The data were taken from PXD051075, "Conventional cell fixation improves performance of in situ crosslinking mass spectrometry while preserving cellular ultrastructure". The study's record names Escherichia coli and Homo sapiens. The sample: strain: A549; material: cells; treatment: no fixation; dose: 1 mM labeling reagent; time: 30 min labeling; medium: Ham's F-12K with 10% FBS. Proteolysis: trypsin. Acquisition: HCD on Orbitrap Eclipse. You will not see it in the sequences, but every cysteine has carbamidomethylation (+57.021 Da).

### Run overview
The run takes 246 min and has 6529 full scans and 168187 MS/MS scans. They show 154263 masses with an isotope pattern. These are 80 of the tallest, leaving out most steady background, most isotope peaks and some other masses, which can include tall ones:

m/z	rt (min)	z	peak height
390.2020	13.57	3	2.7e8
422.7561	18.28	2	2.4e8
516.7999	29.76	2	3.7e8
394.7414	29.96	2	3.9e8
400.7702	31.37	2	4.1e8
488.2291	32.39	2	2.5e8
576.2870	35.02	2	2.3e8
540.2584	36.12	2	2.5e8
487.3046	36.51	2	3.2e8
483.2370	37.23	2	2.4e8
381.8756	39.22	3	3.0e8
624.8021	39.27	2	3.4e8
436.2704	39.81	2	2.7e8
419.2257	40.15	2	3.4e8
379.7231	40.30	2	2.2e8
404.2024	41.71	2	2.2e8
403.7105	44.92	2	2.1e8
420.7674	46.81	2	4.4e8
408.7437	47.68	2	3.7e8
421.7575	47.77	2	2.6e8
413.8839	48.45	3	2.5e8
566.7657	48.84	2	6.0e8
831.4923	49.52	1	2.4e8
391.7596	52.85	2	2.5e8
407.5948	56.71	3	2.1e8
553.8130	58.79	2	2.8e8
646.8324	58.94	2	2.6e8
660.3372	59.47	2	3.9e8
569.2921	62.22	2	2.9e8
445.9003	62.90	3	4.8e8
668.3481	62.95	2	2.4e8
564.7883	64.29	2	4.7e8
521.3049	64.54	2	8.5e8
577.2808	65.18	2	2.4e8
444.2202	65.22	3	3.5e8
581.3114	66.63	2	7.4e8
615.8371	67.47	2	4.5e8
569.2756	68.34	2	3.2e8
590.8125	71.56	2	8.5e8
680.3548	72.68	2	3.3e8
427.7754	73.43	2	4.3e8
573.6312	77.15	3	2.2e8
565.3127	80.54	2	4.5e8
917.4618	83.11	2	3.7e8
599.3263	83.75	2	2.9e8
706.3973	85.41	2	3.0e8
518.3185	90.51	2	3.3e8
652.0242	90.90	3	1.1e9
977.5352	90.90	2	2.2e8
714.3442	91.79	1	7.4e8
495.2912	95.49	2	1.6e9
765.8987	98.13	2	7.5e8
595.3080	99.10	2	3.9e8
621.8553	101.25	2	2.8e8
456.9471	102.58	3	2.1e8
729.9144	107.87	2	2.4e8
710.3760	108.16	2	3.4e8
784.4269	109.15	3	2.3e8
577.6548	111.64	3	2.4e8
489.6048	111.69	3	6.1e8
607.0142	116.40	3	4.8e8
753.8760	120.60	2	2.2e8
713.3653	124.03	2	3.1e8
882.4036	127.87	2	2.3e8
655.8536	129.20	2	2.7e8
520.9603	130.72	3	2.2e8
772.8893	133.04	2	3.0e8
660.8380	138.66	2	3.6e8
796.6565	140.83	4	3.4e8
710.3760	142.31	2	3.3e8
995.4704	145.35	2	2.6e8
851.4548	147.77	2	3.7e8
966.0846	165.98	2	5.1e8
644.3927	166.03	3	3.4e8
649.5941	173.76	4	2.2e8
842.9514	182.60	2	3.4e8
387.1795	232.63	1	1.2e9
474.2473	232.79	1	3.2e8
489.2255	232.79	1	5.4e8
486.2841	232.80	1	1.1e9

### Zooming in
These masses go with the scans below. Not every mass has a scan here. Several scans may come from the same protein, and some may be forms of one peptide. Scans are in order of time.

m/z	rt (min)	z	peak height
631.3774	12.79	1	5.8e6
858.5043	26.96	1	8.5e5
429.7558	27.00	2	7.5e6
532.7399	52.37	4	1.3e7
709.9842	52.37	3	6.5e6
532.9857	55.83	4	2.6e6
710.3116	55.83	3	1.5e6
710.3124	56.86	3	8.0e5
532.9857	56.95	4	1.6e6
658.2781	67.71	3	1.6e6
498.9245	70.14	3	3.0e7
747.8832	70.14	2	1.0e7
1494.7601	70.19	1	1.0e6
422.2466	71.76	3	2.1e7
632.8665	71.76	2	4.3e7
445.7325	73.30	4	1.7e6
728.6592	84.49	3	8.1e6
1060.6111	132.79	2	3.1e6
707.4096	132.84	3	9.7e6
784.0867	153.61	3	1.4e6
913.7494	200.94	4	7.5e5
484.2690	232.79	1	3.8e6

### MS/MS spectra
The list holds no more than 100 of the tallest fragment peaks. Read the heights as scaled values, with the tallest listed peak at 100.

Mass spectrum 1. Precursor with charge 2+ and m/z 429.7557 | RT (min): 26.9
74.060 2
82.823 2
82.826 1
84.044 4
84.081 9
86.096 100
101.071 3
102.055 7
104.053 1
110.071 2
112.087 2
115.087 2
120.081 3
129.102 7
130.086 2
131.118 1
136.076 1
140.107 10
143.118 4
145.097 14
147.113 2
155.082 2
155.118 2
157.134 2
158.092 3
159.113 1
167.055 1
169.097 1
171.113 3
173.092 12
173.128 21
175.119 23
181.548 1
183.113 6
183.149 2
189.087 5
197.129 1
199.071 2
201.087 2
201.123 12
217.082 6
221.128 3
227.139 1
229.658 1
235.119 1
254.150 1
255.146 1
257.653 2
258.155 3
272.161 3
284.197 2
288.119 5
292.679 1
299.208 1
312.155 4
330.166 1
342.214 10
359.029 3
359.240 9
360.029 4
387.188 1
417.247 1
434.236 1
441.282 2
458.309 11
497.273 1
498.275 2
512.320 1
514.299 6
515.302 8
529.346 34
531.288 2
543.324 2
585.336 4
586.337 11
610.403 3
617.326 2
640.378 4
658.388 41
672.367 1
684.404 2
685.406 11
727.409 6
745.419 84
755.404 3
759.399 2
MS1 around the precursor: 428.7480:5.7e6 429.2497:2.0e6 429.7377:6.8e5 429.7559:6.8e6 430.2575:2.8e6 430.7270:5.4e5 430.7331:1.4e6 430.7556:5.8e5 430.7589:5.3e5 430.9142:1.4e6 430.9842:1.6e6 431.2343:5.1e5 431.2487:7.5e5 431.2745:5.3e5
Ions assigned:
y(1)+ 175.119
y(2)+ 359.240
y(3)+ 458.309
y(4)+ 529.346
y(5)+ 658.388
y(6)+ 745.419
b(2)+ 201.123
b(3)+ 330.166
y(1)-NH3+ 158.092
y(2)-NH3+ 342.214
y(3)-NH3+ 441.282
y(4)-NH3+ 512.320
y(5)-H2O+ 640.378
y(6)-H2O+ 727.409
b(2)-H2O+ 183.113
b(3)-H2O+ 312.155
a(2)+ 173.128
internal-AV-CO 143.118
internal-AV 171.113
internal-EA-CO 173.092
internal-SE-CO 189.087
internal-SE-H2O 199.071
internal-EA 201.087
internal-SE 217.082
internal-VK[+56.0262] 284.197
internal-SEA 288.119
internal-SEAV 387.188
immonium E-H2O 84.044
immonium L/I 86.096
immonium E 102.055
immonium R-NH3 112.087
Candidate peptides: {"ISEAVK[+56.0262]R": 0.90}
From: Aldehyde dehydrogenase, dimeric NADP-preferring (ALDH3A1, P30838)

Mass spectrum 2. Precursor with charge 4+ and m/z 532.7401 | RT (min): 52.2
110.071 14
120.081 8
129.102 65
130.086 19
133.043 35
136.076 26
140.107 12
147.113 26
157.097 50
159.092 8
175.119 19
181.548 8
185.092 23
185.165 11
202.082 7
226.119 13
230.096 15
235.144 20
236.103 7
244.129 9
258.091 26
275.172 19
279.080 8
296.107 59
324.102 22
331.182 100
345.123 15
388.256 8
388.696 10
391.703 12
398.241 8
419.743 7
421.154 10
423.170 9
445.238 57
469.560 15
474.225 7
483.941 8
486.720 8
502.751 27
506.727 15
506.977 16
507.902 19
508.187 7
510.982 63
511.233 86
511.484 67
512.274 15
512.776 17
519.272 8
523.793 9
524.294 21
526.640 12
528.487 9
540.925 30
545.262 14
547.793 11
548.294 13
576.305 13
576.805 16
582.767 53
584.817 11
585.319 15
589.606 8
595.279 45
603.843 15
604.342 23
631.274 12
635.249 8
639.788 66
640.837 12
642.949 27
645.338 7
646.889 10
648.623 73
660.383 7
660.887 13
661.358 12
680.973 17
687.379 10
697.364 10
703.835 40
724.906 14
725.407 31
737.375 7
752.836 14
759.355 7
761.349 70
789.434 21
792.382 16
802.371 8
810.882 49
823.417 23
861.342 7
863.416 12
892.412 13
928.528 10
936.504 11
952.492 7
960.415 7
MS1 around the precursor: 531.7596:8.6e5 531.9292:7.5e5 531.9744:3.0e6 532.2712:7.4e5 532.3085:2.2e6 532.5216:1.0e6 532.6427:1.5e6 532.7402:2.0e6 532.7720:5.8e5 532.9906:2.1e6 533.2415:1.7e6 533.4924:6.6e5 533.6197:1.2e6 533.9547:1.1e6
Ions assigned:
y(1)+ 175.119
y(5)+ 661.358
y(5)++ 331.182
y(6)++ 388.696
y(7)++ 445.238
y(8)++ 502.751
y(9)++ 582.767
y(10)++ 639.788
y(11)++ 703.835
y(11)+++ 469.560
y(12)++ 761.349
y(12)+++ 507.902
y(13)++ 810.882
y(13)+++ 540.925
y(14)++ 892.412
y(14)+++ 595.279
y(15)+++ 648.623
y(15)++++ 486.720
y(16)+++ 680.973
y(16)++++ 510.982
b(2)+ 185.092
b(3)+ 345.123
b(4)+ 508.187
y(3)-NH3+ 474.225
y(4)-NH3+ 545.262
y(6)-NH3+ 759.355
y(10)-NH3++ 631.274
y(12)-NH3++ 752.836
y(13)-NH3++ 802.371
a(2)+ 157.097
precursor-NH3++++ 528.487
internal-PC-CO 230.096
internal-DK 244.129
internal-PC 258.091
internal-CY-CO 296.107
internal-CY 324.102
internal-PCY 421.154
internal-CYV 423.170
internal-PCYVD 635.249
immonium C(cam) 133.043
immonium Y 136.076
y(16)++++ isotope 511.233
y(16)++++ 2nd isotope 511.484
Candidate peptides: {"SPCYVDKNCDLDVACRR": 0.99}
From: Aldehyde dehydrogenase, dimeric NADP-preferring (ALDH3A1, P30838)

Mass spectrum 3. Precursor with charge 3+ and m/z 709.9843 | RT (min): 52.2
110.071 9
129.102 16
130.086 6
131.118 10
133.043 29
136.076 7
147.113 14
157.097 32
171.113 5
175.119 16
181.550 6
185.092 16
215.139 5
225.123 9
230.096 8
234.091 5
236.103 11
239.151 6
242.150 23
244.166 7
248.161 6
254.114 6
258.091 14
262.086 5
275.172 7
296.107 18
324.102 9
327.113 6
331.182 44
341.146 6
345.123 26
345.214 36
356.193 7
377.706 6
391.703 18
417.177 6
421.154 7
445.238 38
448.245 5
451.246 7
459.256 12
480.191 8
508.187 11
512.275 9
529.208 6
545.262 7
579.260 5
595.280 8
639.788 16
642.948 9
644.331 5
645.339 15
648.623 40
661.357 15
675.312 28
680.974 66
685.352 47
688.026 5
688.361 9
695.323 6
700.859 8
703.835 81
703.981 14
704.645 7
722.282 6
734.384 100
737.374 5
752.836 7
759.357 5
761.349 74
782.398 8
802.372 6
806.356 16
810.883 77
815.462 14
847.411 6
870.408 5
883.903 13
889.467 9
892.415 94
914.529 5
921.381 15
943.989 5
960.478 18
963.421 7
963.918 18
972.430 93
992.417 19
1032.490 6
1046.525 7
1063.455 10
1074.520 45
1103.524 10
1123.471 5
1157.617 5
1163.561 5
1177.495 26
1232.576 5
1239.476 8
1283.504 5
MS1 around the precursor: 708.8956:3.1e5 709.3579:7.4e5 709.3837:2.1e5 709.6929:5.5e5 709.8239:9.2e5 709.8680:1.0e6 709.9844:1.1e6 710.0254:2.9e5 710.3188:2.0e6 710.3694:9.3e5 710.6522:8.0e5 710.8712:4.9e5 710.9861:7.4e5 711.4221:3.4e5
The same neutral mass as scan 2, at another charge and at about the same time. Recurring here: scan 2's y(10)++, y(11)++, y(12)++, y(13)++, y(14)++, y(14)+++, y(15)+++ and y(16)+++.
Ions assigned:
y(1)+ 175.119
y(5)+ 661.357
y(5)++ 331.182
y(7)+ 889.467
y(7)++ 445.238
y(10)++ 639.788
y(11)++ 703.835
y(12)++ 761.349
y(13)++ 810.883
y(14)++ 892.415
y(14)+++ 595.280
y(15)++ 972.430
y(15)+++ 648.623
y(16)+++ 680.974
b(2)+ 185.092
b(3)+ 345.123
b(4)+ 508.187
b(6)+ 722.282
b(10)+ 1239.476
y(4)-NH3+ 545.262
y(5)-NH3+ 644.331
y(6)-NH3+ 759.357
y(11)-NH3++ 695.323
y(12)-NH3++ 752.836
y(13)-NH3++ 802.372
y(14)-NH3++ 883.903
y(15)-H2O++ 963.421
y(15)-NH3++ 963.918
b(3)-H2O+ 327.113
b(7)-NH3++ 417.177
a(2)+ 157.097
a(4)+ 480.191
precursor-H2O+++ 703.981
internal-VA 171.113
internal-PC-CO 230.096
internal-PC 258.091
internal-CY-CO 296.107
internal-CY 324.102
internal-PCY 421.154
immonium C(cam) 133.043
immonium Y 136.076
Candidate peptides: {"SPCYVDKNCDLDVACRR": 0.99}
From: Aldehyde dehydrogenase, dimeric NADP-preferring (ALDH3A1, P30838)
Probable second peptide in the scan: VRYSLDPENPTK [z=2] - y(1)+ 147.113, y(2)+ 248.161, y(3)+ 345.214, y(4)+ 459.256, y(6)+ 685.352, b(6)+ 734.384, b(8)+ 960.478, b(9)+ 1074.520, y(10)+ 1163.561

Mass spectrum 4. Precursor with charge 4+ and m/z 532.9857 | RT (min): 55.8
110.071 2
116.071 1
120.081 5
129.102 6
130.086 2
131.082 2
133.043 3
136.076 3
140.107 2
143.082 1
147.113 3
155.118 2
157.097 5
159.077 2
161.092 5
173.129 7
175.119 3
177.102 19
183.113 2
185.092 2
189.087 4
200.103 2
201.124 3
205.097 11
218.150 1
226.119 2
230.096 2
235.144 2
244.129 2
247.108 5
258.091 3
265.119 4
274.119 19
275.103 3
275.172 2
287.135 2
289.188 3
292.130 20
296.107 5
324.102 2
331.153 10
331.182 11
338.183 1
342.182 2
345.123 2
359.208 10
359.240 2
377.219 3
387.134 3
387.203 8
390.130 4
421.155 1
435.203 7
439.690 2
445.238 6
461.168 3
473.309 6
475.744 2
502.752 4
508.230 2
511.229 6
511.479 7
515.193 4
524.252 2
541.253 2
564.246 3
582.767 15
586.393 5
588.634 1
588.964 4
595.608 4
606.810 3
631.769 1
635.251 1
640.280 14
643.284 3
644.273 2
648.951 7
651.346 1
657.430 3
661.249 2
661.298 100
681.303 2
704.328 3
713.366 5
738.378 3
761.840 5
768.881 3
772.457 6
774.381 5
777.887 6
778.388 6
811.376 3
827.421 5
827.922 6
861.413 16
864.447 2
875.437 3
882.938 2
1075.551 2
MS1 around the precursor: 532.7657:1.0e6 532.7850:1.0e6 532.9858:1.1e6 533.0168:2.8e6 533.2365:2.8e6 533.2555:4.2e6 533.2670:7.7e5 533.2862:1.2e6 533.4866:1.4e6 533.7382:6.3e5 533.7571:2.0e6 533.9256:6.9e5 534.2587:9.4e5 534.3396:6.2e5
Relative to scan 2, the neutral mass is about 0.98 Da heavier. The peaks in common include scan 2's b(2)+, b(3)+, y(1)+, y(5)++, y(7)++, y(8)++ and y(9)++. Moved by the same mass, divided by the ion's charge: scan 2's y(10)++ to 640.280, y(11)++ to 704.328, y(12)++ to 761.840, y(12)+++ to 508.230, y(13)++ to 811.376.
Ions assigned:
y(1)+ 175.119
y(5)++ 331.182
y(7)++ 445.238
y(8)++ 502.752
y(9)++ 582.767
y(10)++ 640.280
y(11)++ 704.328
y(12)++ 761.840
y(12)+++ 508.230
y(13)++ 811.376
y(13)+++ 541.253
y(14)+++ 595.608
y(15)+++ 648.951
y(16)+++ 681.303
y(16)++++ 511.229
b(2)+ 185.092
b(3)+ 345.123
y(10)-NH3++ 631.769
a(2)+ 157.097
immonium C(cam) 133.043
immonium Y 136.076
y(16)++++ isotope 511.479
Candidate peptides: {"SPCYVDKN[+0.9840]CDLDVACRR": 0.99}
From: Aldehyde dehydrogenase, dimeric NADP-preferring (ALDH3A1, P30838)

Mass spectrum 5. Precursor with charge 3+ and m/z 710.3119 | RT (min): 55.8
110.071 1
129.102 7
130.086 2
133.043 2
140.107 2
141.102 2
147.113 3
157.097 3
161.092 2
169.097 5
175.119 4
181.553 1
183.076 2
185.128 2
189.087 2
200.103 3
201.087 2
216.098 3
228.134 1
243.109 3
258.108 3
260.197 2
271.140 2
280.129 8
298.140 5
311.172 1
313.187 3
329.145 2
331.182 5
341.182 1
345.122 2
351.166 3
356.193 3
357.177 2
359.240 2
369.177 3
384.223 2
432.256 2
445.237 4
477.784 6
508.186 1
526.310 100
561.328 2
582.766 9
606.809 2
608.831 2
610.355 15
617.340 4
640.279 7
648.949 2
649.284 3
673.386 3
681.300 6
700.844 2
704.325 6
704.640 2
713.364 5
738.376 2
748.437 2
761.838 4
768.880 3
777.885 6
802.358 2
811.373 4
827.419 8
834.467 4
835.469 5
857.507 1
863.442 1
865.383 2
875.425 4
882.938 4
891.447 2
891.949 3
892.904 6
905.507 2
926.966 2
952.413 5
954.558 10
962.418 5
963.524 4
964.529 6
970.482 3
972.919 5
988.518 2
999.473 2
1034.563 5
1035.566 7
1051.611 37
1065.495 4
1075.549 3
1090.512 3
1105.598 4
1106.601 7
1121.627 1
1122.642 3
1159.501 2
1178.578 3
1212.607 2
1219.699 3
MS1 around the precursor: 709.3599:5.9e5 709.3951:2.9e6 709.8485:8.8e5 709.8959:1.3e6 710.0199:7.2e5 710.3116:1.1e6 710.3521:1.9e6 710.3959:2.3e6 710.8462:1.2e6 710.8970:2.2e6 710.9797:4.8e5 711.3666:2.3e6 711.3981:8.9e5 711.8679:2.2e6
The same neutral mass as scan 4, at another charge and at about the same time. The peaks in common include scan 4's y(7)++, y(9)++, y(10)++, y(11)++, y(12)++, y(13)++, y(15)+++ and y(16)+++.
Ions assigned:
y(1)+ 175.119
y(5)++ 331.182
y(7)++ 445.237
y(9)++ 582.766
y(10)++ 640.279
y(11)++ 704.325
y(12)++ 761.838
y(13)++ 811.373
y(14)++ 892.904
y(15)++ 972.919
y(15)+++ 648.949
y(16)+++ 681.300
b(3)+ 345.122
b(4)+ 508.186
a(2)+ 157.097
precursor-NH3+++ 704.640
immonium C(cam) 133.043
y(15)+++ isotope 649.284
Candidate peptides: {"SPCYVDKN[+0.9840]CDLDVACRR": 0.90}
From: Aldehyde dehydrogenase, dimeric NADP-preferring (ALDH3A1, P30838)

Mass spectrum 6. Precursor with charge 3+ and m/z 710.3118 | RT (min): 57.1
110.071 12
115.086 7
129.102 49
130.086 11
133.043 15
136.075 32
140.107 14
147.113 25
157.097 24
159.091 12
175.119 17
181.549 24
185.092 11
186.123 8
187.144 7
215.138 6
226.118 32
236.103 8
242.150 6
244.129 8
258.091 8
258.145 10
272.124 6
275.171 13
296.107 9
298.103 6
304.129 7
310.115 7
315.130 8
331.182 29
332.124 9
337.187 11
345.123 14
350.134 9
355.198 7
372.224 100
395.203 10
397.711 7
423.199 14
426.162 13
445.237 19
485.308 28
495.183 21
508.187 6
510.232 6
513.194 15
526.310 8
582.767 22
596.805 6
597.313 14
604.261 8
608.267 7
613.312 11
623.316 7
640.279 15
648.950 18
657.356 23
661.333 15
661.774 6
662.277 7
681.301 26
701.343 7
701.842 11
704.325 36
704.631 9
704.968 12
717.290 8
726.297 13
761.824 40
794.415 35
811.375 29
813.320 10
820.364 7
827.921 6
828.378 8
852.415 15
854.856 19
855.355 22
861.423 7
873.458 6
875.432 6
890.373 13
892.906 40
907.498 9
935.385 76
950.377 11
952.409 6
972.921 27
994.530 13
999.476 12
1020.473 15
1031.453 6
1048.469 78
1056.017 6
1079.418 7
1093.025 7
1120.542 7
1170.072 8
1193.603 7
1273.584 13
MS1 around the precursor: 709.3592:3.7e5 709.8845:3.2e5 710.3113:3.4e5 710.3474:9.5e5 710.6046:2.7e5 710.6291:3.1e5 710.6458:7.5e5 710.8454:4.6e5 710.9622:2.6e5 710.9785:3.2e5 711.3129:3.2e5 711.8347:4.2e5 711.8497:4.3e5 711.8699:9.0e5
Same neutral mass as scan 4, in a different charge state. The peaks in common include that scan's y(5)++, y(7)++, y(9)++, y(10)++, y(11)++, y(13)++, y(15)+++ and y(16)+++.
Ions assigned:
y(1)+ 175.119
y(5)++ 331.182
y(7)++ 445.237
y(9)++ 582.767
y(10)++ 640.279
y(11)++ 704.325
y(13)++ 811.375
y(14)++ 892.906
y(15)++ 972.921
y(15)+++ 648.950
y(16)+++ 681.301
b(2)+ 185.092
b(3)+ 345.123
b(4)+ 508.187
a(2)+ 157.097
precursor-NH3+++ 704.631
immonium C(cam) 133.043
immonium Y 136.075
precursor-NH3+++ isotope 704.968
Candidate peptides: {"SPCYVDKN[+0.9840]CDLDVACRR": 0.99}
From: Aldehyde dehydrogenase, dimeric NADP-preferring (ALDH3A1, P30838)

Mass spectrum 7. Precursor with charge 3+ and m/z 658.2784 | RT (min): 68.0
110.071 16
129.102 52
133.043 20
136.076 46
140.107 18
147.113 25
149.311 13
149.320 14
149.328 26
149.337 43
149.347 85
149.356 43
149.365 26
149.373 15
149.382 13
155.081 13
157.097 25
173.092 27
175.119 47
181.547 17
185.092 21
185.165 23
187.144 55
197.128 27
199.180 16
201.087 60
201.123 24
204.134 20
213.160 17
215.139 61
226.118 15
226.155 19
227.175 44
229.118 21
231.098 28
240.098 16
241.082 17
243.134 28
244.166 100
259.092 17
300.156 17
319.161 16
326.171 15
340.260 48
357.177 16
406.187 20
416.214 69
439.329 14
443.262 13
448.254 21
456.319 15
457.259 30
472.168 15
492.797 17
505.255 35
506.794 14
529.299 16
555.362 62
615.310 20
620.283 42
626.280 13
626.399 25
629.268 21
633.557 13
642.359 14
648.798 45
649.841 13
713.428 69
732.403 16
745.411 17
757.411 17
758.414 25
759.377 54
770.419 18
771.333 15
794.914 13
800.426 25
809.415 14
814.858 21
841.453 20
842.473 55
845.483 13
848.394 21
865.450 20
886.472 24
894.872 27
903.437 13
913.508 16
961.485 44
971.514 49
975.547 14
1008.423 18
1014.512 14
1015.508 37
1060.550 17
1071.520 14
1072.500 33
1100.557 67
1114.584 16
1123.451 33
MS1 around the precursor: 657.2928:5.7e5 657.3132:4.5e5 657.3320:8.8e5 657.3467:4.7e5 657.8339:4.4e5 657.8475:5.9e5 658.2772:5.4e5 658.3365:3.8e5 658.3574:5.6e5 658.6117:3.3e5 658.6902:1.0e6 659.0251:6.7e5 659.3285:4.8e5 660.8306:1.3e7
Against scan 6, the neutral mass is about 156.10 Da lighter. Shared peaks include that scan's b(2)+ and y(1)+. Shifted by that mass, divided by the ion's charge: scan 6's y(11)++ to 626.280 (y(10)++ here), y(14)++ to 814.858 (y(13)++ here), y(15)++ to 894.872 (y(14)++ here), y(16)+++ to 629.268 (y(15)+++ here).
Ions assigned:
y(1)+ 175.119
y(3)+ 406.187
y(4)+ 505.255
y(5)+ 620.283
y(7)+ 848.394
y(8)+ 1008.423
y(9)+ 1123.451
y(10)++ 626.280
y(13)++ 814.858
y(14)++ 894.872
y(15)+++ 629.268
b(2)+ 185.092
a(2)+ 157.097
immonium C(cam) 133.043
immonium Y 136.076
Candidate peptides: {"SPCYVDKN[+0.9840]CDLDVACR": 0.90}
From: Aldehyde dehydrogenase, dimeric NADP-preferring (ALDH3A1, P30838)

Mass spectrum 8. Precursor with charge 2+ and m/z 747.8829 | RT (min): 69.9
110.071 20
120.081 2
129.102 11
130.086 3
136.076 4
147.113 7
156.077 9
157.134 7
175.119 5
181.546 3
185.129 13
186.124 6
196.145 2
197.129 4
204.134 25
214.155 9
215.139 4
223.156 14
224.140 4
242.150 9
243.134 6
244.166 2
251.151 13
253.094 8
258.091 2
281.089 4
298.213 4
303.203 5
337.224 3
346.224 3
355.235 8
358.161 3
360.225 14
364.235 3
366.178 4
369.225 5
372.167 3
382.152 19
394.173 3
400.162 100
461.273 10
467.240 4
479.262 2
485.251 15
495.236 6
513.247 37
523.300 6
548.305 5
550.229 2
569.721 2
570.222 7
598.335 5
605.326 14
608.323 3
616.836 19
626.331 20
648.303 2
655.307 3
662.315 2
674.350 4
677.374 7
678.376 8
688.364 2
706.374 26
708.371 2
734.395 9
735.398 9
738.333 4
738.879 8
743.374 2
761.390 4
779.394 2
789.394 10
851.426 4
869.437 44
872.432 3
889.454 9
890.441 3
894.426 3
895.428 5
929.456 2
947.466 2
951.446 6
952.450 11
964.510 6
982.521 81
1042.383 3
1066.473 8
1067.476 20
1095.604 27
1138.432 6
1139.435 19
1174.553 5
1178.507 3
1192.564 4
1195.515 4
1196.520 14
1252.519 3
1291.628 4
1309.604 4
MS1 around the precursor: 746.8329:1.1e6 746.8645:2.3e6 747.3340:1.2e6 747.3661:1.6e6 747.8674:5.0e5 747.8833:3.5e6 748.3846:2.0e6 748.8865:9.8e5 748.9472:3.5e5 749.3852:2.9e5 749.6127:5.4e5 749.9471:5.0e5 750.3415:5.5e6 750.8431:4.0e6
Ions assigned:
y(1)+ 147.113
y(2)+ 204.134
y(3)+ 303.203
y(4)+ 360.225
y(5)+ 461.273
y(6)+ 548.305
y(7)+ 605.326
y(8)+ 706.374
y(9)+ 869.437
y(10)+ 982.521
y(11)+ 1095.604
y(12)++ 616.836
y(13)++ 674.350
b(3)+ 400.162
b(4)+ 513.247
b(5)+ 626.331
b(6)+ 789.394
b(7)+ 890.441
b(8)+ 947.466
b(11)+ 1192.564
b(12)+ 1291.628
y(1)-H2O+ 129.102
y(1)-NH3+ 130.086
y(2)-H2O+ 186.124
y(8)-H2O+ 688.364
y(9)-H2O+ 851.426
y(10)-H2O+ 964.510
b(3)-H2O+ 382.152
b(4)-H2O+ 495.236
b(5)-H2O+ 608.323
b(7)-H2O+ 872.432
b(8)-H2O+ 929.456
b(11)-H2O+ 1174.553
a(3)+ 372.167
a(4)+ 485.251
a(5)+ 598.335
precursor-H2O++ 738.879
internal-HI-CO 223.156
internal-HI 251.151
internal-DH 253.094
internal-HIL 364.235
internal-DHI 366.178
internal-DHIL 479.262
immonium H 110.071
immonium F 120.081
immonium Y 136.076
Candidate peptides: {"FDHILYTGSTGVGK": 0.99}
From: Aldehyde dehydrogenase, dimeric NADP-preferring (ALDH3A1, P30838)
Probable second peptide in the scan: LALEDGCGPGPGPPR [z=2] - y(1)+ 175.119, b(2)+ 185.129, b(3)+ 298.213, y(3)+ 369.225, y(5)+ 523.300, y(7)+ 677.374, y(8)+ 734.395, y(9)+ 894.426, y(10)+ 951.446, y(11)+ 1066.473, y(12)+ 1195.515

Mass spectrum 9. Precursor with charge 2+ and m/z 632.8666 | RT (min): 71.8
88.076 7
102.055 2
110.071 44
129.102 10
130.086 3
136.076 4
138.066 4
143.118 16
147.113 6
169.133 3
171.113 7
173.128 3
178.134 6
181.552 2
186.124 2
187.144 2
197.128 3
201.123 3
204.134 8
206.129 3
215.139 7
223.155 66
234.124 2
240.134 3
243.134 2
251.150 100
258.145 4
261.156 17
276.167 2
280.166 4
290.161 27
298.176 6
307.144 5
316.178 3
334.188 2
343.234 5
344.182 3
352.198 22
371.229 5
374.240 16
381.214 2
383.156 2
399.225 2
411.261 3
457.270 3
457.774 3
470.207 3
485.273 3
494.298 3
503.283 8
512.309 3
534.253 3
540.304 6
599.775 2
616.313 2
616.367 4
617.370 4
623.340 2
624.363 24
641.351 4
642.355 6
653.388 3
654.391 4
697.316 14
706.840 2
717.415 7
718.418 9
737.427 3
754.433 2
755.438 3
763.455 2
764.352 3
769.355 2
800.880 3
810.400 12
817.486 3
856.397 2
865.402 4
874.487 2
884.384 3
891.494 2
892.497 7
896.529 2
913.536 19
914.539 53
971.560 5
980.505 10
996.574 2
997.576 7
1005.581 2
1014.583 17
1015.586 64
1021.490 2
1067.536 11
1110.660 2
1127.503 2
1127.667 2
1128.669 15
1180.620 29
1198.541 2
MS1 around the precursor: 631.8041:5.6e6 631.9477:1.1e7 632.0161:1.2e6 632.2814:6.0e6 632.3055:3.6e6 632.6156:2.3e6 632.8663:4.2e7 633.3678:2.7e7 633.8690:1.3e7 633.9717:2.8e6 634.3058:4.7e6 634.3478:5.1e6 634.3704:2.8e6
Ions assigned:
y(1)+ 147.113
y(2)+ 204.134
y(3)+ 261.156
y(4)+ 374.240
y(5)+ 503.283
y(6)+ 616.367
y(7)+ 717.415
y(9)+ 913.536
y(9)++ 457.270
y(10)+ 1014.583
y(11)+ 1127.667
b(2)+ 251.150
b(3)+ 352.198
b(8)+ 891.494
y(1)-H2O+ 129.102
y(1)-NH3+ 130.086
y(2)-H2O+ 186.124
y(5)-H2O+ 485.273
y(10)-H2O+ 996.574
b(3)-H2O+ 334.188
a(2)+ 223.155
internal-LG-CO 143.118
internal-PV-CO 169.133
internal-LG 171.113
internal-VT-CO 173.128
internal-LT-CO 187.144
internal-PV 197.128
internal-VT 201.123
internal-LT 215.139
internal-LE 243.134
internal-TPV-H2O 280.166
internal-TPV 298.176
internal-TLE 344.182
internal-TPVT 399.225
internal-LTPV 411.261
internal-PVTLE 540.304
internal-PVTLEL 653.388
immonium E 102.055
immonium H 110.071
y(9)++ isotope 457.774
Candidate peptides: {"HLTPVTLELGGK": 0.99}
From: Aldehyde dehydrogenase, dimeric NADP-preferring (ALDH3A1, P30838) (or a close relative)

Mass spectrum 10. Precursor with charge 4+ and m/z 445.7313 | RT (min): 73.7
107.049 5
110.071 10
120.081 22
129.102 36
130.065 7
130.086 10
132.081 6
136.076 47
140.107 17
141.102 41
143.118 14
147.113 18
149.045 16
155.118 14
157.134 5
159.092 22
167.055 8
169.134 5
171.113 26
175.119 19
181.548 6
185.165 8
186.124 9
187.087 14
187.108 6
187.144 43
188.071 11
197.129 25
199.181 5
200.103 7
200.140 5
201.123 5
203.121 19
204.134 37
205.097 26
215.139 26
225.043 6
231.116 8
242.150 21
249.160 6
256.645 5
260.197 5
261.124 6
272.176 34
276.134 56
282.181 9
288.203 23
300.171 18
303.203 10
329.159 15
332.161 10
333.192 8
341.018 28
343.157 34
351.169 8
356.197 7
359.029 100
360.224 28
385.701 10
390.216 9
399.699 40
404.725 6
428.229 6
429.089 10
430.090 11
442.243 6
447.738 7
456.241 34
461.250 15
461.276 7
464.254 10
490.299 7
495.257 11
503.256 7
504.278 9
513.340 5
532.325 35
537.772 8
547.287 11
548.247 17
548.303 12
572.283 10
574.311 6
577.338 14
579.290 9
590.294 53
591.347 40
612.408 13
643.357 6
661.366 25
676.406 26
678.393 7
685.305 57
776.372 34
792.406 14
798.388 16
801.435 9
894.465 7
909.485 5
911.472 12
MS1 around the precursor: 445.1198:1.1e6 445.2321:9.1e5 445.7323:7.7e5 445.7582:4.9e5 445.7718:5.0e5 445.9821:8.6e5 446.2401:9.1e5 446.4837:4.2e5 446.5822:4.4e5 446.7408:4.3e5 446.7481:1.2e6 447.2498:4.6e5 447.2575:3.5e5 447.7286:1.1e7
Compared with scan 8, this peptide measures about 285.14 Da heavier. Shared peaks include that scan's y(1)+, y(2)+, y(3)+, y(4)+, y(5)+ and y(6)+. Shifted by that mass: scan 8's b(3)+ to 685.305 (b(5)+ here), b(4)+ to 798.388 (b(6)+ here), b(5)+ to 911.472 (b(7)+ here).
Ions assigned:
y(1)+ 147.113
y(2)+ 204.134
y(3)+ 303.203
y(4)+ 360.224
y(5)+ 461.276
y(6)+ 548.303
b(4)+ 548.247
b(5)+ 685.305
b(5)++ 343.157
b(6)+ 798.388
b(6)++ 399.699
b(7)+ 911.472
b(7)++ 456.241
b(8)++ 537.772
y(1)-H2O+ 129.102
y(1)-NH3+ 130.086
y(2)-H2O+ 186.124
y(2)-NH3+ 187.108
b(9)-H2O++ 579.290
immonium H 110.071
immonium F 120.081
immonium Y 136.076
Candidate peptides: {"ERFDHILYTGSTGVGK": 0.99}
From: Aldehyde dehydrogenase, dimeric NADP-preferring (ALDH3A1, P30838)
Probable second peptide in the scan: LWEAGWK [z=2] - b(2)+ 300.171, y(2)+ 333.192, y(3)+ 390.216, y(4)+ 461.250, y(5)+ 590.294, y(6)+ 776.372

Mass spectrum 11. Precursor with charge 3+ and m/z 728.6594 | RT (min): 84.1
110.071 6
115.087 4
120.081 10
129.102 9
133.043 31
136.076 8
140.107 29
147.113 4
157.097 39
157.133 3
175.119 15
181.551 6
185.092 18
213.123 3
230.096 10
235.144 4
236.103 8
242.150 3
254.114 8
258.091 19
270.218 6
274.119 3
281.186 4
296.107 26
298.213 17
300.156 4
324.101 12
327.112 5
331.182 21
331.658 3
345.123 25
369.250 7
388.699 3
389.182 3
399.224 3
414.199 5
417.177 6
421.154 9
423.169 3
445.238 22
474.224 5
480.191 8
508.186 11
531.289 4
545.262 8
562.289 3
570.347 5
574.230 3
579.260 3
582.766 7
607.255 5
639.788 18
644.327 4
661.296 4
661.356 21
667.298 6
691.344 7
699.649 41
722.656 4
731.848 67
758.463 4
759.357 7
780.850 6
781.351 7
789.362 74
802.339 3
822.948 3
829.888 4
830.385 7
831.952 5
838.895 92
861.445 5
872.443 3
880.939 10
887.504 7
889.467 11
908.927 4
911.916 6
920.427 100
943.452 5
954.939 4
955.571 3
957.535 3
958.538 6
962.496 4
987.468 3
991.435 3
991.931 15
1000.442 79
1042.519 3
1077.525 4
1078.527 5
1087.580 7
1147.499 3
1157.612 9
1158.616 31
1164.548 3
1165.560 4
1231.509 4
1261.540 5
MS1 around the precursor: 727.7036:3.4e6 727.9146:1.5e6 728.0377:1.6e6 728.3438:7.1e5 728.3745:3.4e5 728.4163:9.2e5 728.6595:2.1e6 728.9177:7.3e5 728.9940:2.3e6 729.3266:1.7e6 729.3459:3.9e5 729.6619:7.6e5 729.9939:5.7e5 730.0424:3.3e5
Compared with scan 2, this peptide measures about 56.03 Da heavier. The peaks in common include that scan's b(4)+, y(1)+, y(5)+, y(5)++, y(6)++, y(7)++, y(9)++ and y(10)++. Moved by the same mass, divided by the ion's charge: scan 2's y(11)++ to 731.848, y(12)++ to 789.362, y(13)++ to 838.895, y(14)++ to 920.427, y(15)+++ to 667.298.
Ions assigned:
y(1)+ 175.119
y(4)+ 562.289
y(5)+ 661.356
y(5)++ 331.182
y(6)++ 388.699
y(7)+ 889.467
y(7)++ 445.238
y(9)++ 582.766
y(10)++ 639.788
y(11)++ 731.848
y(12)++ 789.362
y(13)++ 838.895
y(14)++ 920.427
y(15)++ 1000.442
y(15)+++ 667.298
y(16)+++ 699.649
b(2)+ 185.092
b(3)+ 345.123
b(4)+ 508.186
b(5)+ 607.255
y(3)-NH3+ 474.224
y(4)-NH3+ 545.262
y(5)-NH3+ 644.327
y(6)-NH3+ 759.357
y(7)-NH3+ 872.443
y(8)-NH3+ 987.468
y(9)-NH3+ 1147.499
y(10)-NH3+ 1261.540
y(12)-NH3++ 780.850
y(13)-H2O++ 829.888
y(13)-NH3++ 830.385
y(14)-NH3++ 911.916
y(15)-H2O++ 991.435
y(15)-NH3++ 991.931
b(3)-H2O+ 327.112
a(2)+ 157.097
a(4)+ 480.191
a(5)+ 579.260
precursor-H2O+++ 722.656
internal-PC-CO 230.096
internal-PC 258.091
internal-CY-CO 296.107
internal-DK[+56.0262] 300.156
internal-CY 324.101
internal-VDK[+56.0262] 399.224
internal-DK[+56.0262]N 414.199
internal-PCY 421.154
internal-CYV 423.169
internal-DK[+56.0262]NC 574.230
immonium C(cam) 133.043
immonium Y 136.076
y(12)-NH3++ isotope 781.351
Candidate peptides: {"SPCYVDK[+56.0262]NCDLDVACRR": 0.90}
From: Aldehyde dehydrogenase, dimeric NADP-preferring (ALDH3A1, P30838)

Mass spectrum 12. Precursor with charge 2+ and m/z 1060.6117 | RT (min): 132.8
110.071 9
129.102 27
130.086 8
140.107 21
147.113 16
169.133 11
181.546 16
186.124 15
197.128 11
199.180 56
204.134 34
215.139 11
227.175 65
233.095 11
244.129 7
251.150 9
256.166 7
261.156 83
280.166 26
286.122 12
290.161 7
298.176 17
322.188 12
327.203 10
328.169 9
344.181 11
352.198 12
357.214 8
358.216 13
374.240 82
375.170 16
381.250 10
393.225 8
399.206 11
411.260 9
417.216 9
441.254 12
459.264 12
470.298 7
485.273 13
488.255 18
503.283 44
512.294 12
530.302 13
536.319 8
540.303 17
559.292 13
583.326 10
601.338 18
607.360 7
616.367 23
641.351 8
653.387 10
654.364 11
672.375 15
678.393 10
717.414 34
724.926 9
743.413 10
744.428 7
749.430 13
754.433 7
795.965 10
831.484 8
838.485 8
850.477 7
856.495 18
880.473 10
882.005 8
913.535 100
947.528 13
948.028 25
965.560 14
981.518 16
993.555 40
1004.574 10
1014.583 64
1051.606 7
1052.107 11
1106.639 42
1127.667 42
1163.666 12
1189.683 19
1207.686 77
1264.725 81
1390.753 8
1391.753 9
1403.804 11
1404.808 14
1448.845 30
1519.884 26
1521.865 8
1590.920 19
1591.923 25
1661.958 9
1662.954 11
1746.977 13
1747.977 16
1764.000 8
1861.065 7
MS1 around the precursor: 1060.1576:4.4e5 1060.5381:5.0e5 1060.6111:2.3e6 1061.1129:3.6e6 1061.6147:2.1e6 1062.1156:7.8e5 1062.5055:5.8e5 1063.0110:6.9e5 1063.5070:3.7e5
Compared with scan 9, this peptide measures about 855.49 Da heavier. Recurring here: scan 9's y(3)+, y(4)+, y(5)+, y(6)+, y(7)+, y(9)+, y(10)+ and y(11)+. Moved by the same mass: scan 9's b(2)+ to 1106.639 (b(10)+ here), b(3)+ to 1207.686 (b(11)+ here), b(8)+ to 1746.977 (b(16)+ here).
Ions assigned:
y(1)+ 147.113
y(2)+ 204.134
y(3)+ 261.156
y(4)+ 374.240
y(5)+ 503.283
y(6)+ 616.367
y(7)+ 717.414
y(9)+ 913.535
y(10)+ 1014.583
y(11)+ 1127.667
y(12)+ 1264.725
y(13)+ 1448.845
y(13)++ 724.926
y(14)+ 1519.884
y(15)+ 1590.920
y(15)++ 795.965
y(16)+ 1661.958
y(16)++ 831.484
y(17)++ 882.005
y(18)++ 947.528
b(2)+ 227.175
b(3)+ 358.216
b(4)+ 459.264
b(5)+ 530.302
b(6)+ 601.338
b(7)+ 672.375
b(8)+ 856.495
b(9)+ 993.555
b(10)+ 1106.639
b(11)+ 1207.686
b(13)+ 1403.804
b(16)+ 1746.977
y(1)-H2O+ 129.102
y(1)-NH3+ 130.086
y(2)-H2O+ 186.124
y(3)-NH3+ 244.129
y(4)-NH3+ 357.214
y(5)-H2O+ 485.273
b(4)-H2O+ 441.254
b(5)-H2O+ 512.294
b(6)-H2O+ 583.326
b(7)-H2O+ 654.364
b(8)-H2O+ 838.485
b(11)-H2O+ 1189.683
a(2)+ 199.180
a(9)+ 965.560
precursor-H2O++ 1051.606
precursor-NH3++ 1052.107
internal-PV-CO 169.133
internal-PV 197.128
internal-LT 215.139
internal-MT 233.095
internal-HL 251.150
internal-AK[+56.0262] 256.166
internal-TPV-H2O 280.166
internal-TPV 298.176
internal-K[+56.0262]H 322.188
internal-AAK[+56.0262] 327.203
internal-TLE 344.181
internal-HLT 352.198
internal-MTAA 375.170
internal-AK[+56.0262]H 393.225
internal-LTPV 411.260
internal-IMTA 417.216
internal-K[+56.0262]HLT 536.319
internal-PVTLE 540.303
internal-PVTLEL 653.387
immonium H 110.071
y(18)++ isotope 948.028
b(13)+ isotope 1404.808
y(15)+ isotope 1591.923
y(16)+ isotope 1662.954
b(16)+ isotope 1747.977
Candidate peptides: {"IIMTAAAK[+56.0262]HLTPVTLELGGK": 0.90}
From: Aldehyde dehydrogenase, dimeric NADP-preferring (ALDH3A1, P30838)

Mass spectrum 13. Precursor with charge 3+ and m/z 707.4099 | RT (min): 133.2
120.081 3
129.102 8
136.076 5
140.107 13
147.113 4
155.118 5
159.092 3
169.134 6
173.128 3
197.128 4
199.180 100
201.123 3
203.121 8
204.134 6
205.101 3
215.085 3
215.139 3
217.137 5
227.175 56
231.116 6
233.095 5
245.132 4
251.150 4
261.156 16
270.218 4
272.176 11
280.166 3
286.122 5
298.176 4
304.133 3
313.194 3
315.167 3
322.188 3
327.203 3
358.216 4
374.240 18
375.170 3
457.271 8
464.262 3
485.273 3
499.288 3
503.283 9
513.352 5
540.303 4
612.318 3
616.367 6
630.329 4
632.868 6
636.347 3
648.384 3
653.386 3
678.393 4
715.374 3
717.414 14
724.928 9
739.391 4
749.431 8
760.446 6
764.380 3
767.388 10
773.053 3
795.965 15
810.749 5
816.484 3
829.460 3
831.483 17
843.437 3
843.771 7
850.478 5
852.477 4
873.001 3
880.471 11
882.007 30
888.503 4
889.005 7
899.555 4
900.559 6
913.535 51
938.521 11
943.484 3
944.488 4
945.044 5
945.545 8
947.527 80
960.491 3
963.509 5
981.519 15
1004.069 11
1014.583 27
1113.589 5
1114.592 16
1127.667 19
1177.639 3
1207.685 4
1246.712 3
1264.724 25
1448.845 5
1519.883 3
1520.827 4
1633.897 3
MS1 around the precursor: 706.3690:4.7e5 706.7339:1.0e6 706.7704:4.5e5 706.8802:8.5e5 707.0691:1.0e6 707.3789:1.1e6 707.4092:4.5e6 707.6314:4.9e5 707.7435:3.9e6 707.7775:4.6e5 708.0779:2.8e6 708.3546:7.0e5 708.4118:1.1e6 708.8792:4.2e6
The same neutral mass as scan 12, in a different charge state and at about the same time. Shared peaks include that scan's y(12)+, y(13)+, y(13)++, y(14)+, y(15)++, y(16)++, y(17)++ and y(18)++.
Ions assigned:
y(1)+ 147.113
y(2)+ 204.134
y(3)+ 261.156
y(4)+ 374.240
y(5)+ 503.283
y(6)+ 616.367
y(7)+ 717.414
y(8)+ 816.484
y(9)+ 913.535
y(9)++ 457.271
y(10)+ 1014.583
y(11)+ 1127.667
y(12)+ 1264.724
y(12)++ 632.868
y(13)+ 1448.845
y(13)++ 724.928
y(14)+ 1519.883
y(14)++ 760.446
y(15)++ 795.965
y(16)++ 831.483
y(17)++ 882.007
y(18)++ 947.527
y(19)++ 1004.069
b(2)+ 227.175
b(3)+ 358.216
b(11)+ 1207.685
y(1)-H2O+ 129.102
y(5)-H2O+ 485.273
y(12)-H2O+ 1246.712
y(17)-H2O++ 873.001
y(18)-H2O++ 938.521
a(2)+ 199.180
internal-PV-CO 169.134
internal-VT-CO 173.128
internal-PV 197.128
internal-VT 201.123
internal-MT-CO 205.101
internal-MT-H2O 215.085
internal-LT 215.139
internal-IM-CO 217.137
internal-MT 233.095
internal-IM 245.132
internal-HL 251.150
internal-TPV-H2O 280.166
internal-MTA-H2O 286.122
internal-TPV 298.176
internal-MTA 304.133
internal-TAAA 315.167
internal-K[+56.0262]H 322.188
internal-AAK[+56.0262] 327.203
internal-MTAA 375.170
internal-AAK[+56.0262]H 464.262
internal-PVTLE 540.303
internal-PVTLEL 653.386
Candidate peptides: {"IIMTAAAK[+56.0262]HLTPVTLELGGK": 0.90}
From: Aldehyde dehydrogenase, dimeric NADP-preferring (ALDH3A1, P30838)

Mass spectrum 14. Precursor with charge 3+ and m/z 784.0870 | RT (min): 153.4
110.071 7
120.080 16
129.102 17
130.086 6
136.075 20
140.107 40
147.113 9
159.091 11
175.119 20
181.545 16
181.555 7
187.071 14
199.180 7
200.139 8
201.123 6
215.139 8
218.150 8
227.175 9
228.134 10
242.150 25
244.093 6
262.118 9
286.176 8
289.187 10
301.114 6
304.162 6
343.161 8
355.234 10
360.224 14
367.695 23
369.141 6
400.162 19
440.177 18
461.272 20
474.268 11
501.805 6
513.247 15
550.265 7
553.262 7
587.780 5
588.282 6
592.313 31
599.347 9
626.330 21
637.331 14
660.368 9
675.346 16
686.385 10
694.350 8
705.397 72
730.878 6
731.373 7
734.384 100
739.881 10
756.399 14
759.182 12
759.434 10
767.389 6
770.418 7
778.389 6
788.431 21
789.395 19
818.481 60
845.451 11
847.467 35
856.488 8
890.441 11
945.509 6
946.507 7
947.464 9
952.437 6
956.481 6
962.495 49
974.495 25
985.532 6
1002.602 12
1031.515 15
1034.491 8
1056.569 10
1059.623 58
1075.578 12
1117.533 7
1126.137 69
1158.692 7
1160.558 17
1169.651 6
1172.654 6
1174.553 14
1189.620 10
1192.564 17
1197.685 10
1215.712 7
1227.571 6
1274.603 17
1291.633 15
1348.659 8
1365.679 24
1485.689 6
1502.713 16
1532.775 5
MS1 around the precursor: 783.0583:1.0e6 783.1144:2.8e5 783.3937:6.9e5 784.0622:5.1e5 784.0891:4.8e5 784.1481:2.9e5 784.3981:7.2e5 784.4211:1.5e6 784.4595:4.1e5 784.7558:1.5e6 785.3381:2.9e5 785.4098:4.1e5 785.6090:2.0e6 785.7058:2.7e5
Relative to scan 8, this peptide measures about 855.49 Da heavier. Recurring here: scan 8's b(4)+, b(5)+, b(6)+, b(7)+, b(8)+, b(11)+, b(12)+ and y(1)+. Shifted by that mass: scan 8's y(2)+ to 1059.623 (y(10)+ here), y(3)+ to 1158.692 (y(11)+ here), y(4)+ to 1215.712 (y(12)+ here).
Ions assigned:
y(1)+ 147.113
y(2)+ 218.150
y(3)+ 289.187
y(4)+ 360.224
y(5)+ 461.272
y(6)+ 592.313
y(7)+ 705.397
y(8)+ 818.481
y(9)+ 1002.602
y(9)++ 501.805
y(10)+ 1059.623
y(11)+ 1158.692
y(12)+ 1215.712
b(3)+ 400.162
b(4)+ 513.247
b(5)+ 626.330
b(6)+ 789.395
b(7)+ 890.441
b(8)+ 947.464
b(9)+ 1034.491
b(11)+ 1192.564
b(12)+ 1291.633
b(13)+ 1348.659
b(14)+ 1532.775
y(1)-H2O+ 129.102
y(1)-NH3+ 130.086
y(2)-H2O+ 200.139
y(2)-NH3+ 201.123
b(10)-H2O+ 1117.533
b(11)-H2O+ 1174.553
b(11)-H2O++ 587.780
internal-GK[+56.0262]I 355.234
immonium H 110.071
immonium F 120.080
immonium Y 136.075
b(11)-H2O++ isotope 588.282
Candidate peptides: {"FDHILYTGSTGVGK[+56.0262]IIMTAAAK": 0.90}
From: Aldehyde dehydrogenase, dimeric NADP-preferring (ALDH3A1, P30838)

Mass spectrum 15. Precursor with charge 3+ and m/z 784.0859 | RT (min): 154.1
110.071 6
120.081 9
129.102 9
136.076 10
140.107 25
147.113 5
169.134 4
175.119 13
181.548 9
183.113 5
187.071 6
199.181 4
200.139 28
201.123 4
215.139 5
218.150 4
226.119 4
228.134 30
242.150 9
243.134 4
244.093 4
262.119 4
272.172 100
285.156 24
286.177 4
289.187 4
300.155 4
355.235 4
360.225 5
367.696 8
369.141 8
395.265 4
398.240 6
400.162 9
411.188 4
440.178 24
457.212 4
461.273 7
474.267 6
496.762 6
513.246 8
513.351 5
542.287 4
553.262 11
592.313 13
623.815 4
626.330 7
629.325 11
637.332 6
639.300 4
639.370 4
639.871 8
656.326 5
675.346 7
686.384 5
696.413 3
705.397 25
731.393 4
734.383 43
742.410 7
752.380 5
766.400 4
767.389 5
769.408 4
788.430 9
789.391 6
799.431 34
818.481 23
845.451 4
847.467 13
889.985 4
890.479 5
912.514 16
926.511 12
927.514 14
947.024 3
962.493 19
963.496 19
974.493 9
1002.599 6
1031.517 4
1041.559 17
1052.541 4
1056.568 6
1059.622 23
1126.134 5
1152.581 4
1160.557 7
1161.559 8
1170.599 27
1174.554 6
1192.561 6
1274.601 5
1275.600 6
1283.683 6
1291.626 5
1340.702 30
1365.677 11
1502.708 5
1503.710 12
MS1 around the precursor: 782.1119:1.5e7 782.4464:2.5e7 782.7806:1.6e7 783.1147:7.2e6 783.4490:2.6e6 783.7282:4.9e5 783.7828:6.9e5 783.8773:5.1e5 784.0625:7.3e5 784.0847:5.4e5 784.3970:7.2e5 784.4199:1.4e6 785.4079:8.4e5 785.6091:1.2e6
Same precursor as scan 14. Shared peaks include scan 14's y(3)+, y(4)+, y(5)+, y(6)+, y(7)+, y(8)+, y(9)+ and y(10)+.
Ions assigned:
y(1)+ 147.113
y(2)+ 218.150
y(3)+ 289.187
y(4)+ 360.225
y(5)+ 461.273
y(6)+ 592.313
y(7)+ 705.397
y(8)+ 818.481
y(9)+ 1002.599
y(10)+ 1059.622
b(3)+ 400.162
b(4)+ 513.246
b(5)+ 626.330
b(6)+ 789.391
b(11)+ 1192.561
b(12)+ 1291.626
y(1)-H2O+ 129.102
y(2)-H2O+ 200.139
y(2)-NH3+ 201.123
b(11)-H2O+ 1174.554
immonium H 110.071
immonium F 120.081
immonium Y 136.076
Candidate peptides: {"FDHILYTGSTGVGK[+56.0262]IIMTAAAK": 0.90}
From: Aldehyde dehydrogenase, dimeric NADP-preferring (ALDH3A1, P30838)

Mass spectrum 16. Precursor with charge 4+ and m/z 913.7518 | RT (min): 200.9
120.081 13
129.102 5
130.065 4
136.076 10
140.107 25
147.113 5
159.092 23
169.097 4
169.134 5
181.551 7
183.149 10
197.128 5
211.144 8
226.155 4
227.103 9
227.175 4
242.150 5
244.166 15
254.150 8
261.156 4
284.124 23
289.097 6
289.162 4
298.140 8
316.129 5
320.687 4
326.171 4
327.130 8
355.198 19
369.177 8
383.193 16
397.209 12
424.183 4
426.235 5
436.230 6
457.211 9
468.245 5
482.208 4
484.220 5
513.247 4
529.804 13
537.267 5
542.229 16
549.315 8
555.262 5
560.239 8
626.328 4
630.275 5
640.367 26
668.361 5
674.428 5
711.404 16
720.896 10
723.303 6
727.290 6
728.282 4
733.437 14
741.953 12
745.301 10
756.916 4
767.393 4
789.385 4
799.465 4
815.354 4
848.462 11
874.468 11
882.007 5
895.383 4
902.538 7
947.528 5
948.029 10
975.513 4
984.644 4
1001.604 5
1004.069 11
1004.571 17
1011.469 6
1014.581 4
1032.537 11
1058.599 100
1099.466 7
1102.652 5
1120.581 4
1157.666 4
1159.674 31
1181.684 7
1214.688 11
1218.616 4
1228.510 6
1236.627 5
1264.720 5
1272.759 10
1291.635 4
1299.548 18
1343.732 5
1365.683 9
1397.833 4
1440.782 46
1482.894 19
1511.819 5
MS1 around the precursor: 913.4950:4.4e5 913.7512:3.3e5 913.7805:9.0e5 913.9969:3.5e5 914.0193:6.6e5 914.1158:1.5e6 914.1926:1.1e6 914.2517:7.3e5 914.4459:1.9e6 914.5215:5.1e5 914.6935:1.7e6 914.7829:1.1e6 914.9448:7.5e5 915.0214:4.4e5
Ions assigned:
y(1)+ 147.113
y(3)+ 261.156
y(10)+ 1014.581
y(12)+ 1264.720
y(17)++ 882.007
y(18)++ 947.528
y(19)++ 1004.069
b(4)+ 513.247
b(5)+ 626.328
b(6)+ 789.385
b(12)+ 1291.635
y(1)-H2O+ 129.102
immonium F 120.081
immonium Y 136.076
y(18)++ isotope 948.029
y(19)++ isotope 1004.571
Candidate peptides: {"FDHILYTGSTGVGK[+56.0262]IIMTAAAK[+56.0262]HLTPVTLELGGK": 0.35}
From: Aldehyde dehydrogenase, dimeric NADP-preferring (ALDH3A1, P30838), if the peptide is right

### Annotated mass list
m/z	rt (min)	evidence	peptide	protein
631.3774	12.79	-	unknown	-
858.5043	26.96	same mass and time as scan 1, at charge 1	ISEAVK[+56.0262]R	ALDH3A1
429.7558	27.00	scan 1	ISEAVK[+56.0262]R	ALDH3A1
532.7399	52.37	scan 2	SPCYVDKNCDLDVACRR	ALDH3A1
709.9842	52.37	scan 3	SPCYVDKNCDLDVACRR	ALDH3A1
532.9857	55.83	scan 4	SPCYVDKN[+0.9840]CDLDVACRR	ALDH3A1
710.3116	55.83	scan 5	SPCYVDKN[+0.9840]CDLDVACRR	ALDH3A1
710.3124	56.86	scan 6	SPCYVDKN[+0.9840]CDLDVACRR	ALDH3A1
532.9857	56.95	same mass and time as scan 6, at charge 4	SPCYVDKN[+0.9840]CDLDVACRR	ALDH3A1
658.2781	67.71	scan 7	SPCYVDKN[+0.9840]CDLDVACR	ALDH3A1
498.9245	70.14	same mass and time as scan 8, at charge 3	FDHILYTGSTGVGK	ALDH3A1
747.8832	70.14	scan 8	FDHILYTGSTGVGK	ALDH3A1
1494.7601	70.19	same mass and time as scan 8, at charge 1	FDHILYTGSTGVGK	ALDH3A1
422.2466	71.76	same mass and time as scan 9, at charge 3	HLTPVTLELGGK	ALDH3A1 (or a close relative)
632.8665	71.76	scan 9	HLTPVTLELGGK	ALDH3A1 (or a close relative)
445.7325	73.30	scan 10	ERFDHILYTGSTGVGK	ALDH3A1
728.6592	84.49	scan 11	SPCYVDK[+56.0262]NCDLDVACRR	ALDH3A1
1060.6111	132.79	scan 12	IIMTAAAK[+56.0262]HLTPVTLELGGK	ALDH3A1
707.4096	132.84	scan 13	IIMTAAAK[+56.0262]HLTPVTLELGGK	ALDH3A1
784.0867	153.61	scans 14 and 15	FDHILYTGSTGVGK[+56.0262]IIMTAAAK	ALDH3A1
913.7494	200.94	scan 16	FDHILYTGSTGVGK[+56.0262]IIMTAAAK[+56.0262]HLTPVTLELGGK (only a guess)	ALDH3A1, if the peptide is right
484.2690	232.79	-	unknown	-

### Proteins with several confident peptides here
- Scans 1, 2, 3, 4, 5, 6, 7, 8, 9, 10, 11, 12, 13, 14 and 15: 8 peptides of Aldehyde dehydrogenase, dimeric NADP-preferring (ALDH3A1, P30838). These scans cover residues 4-10 and 179-231 of its 453 residues. 1 of the peptides could also come from a close relative. Scan 16 may belong here too.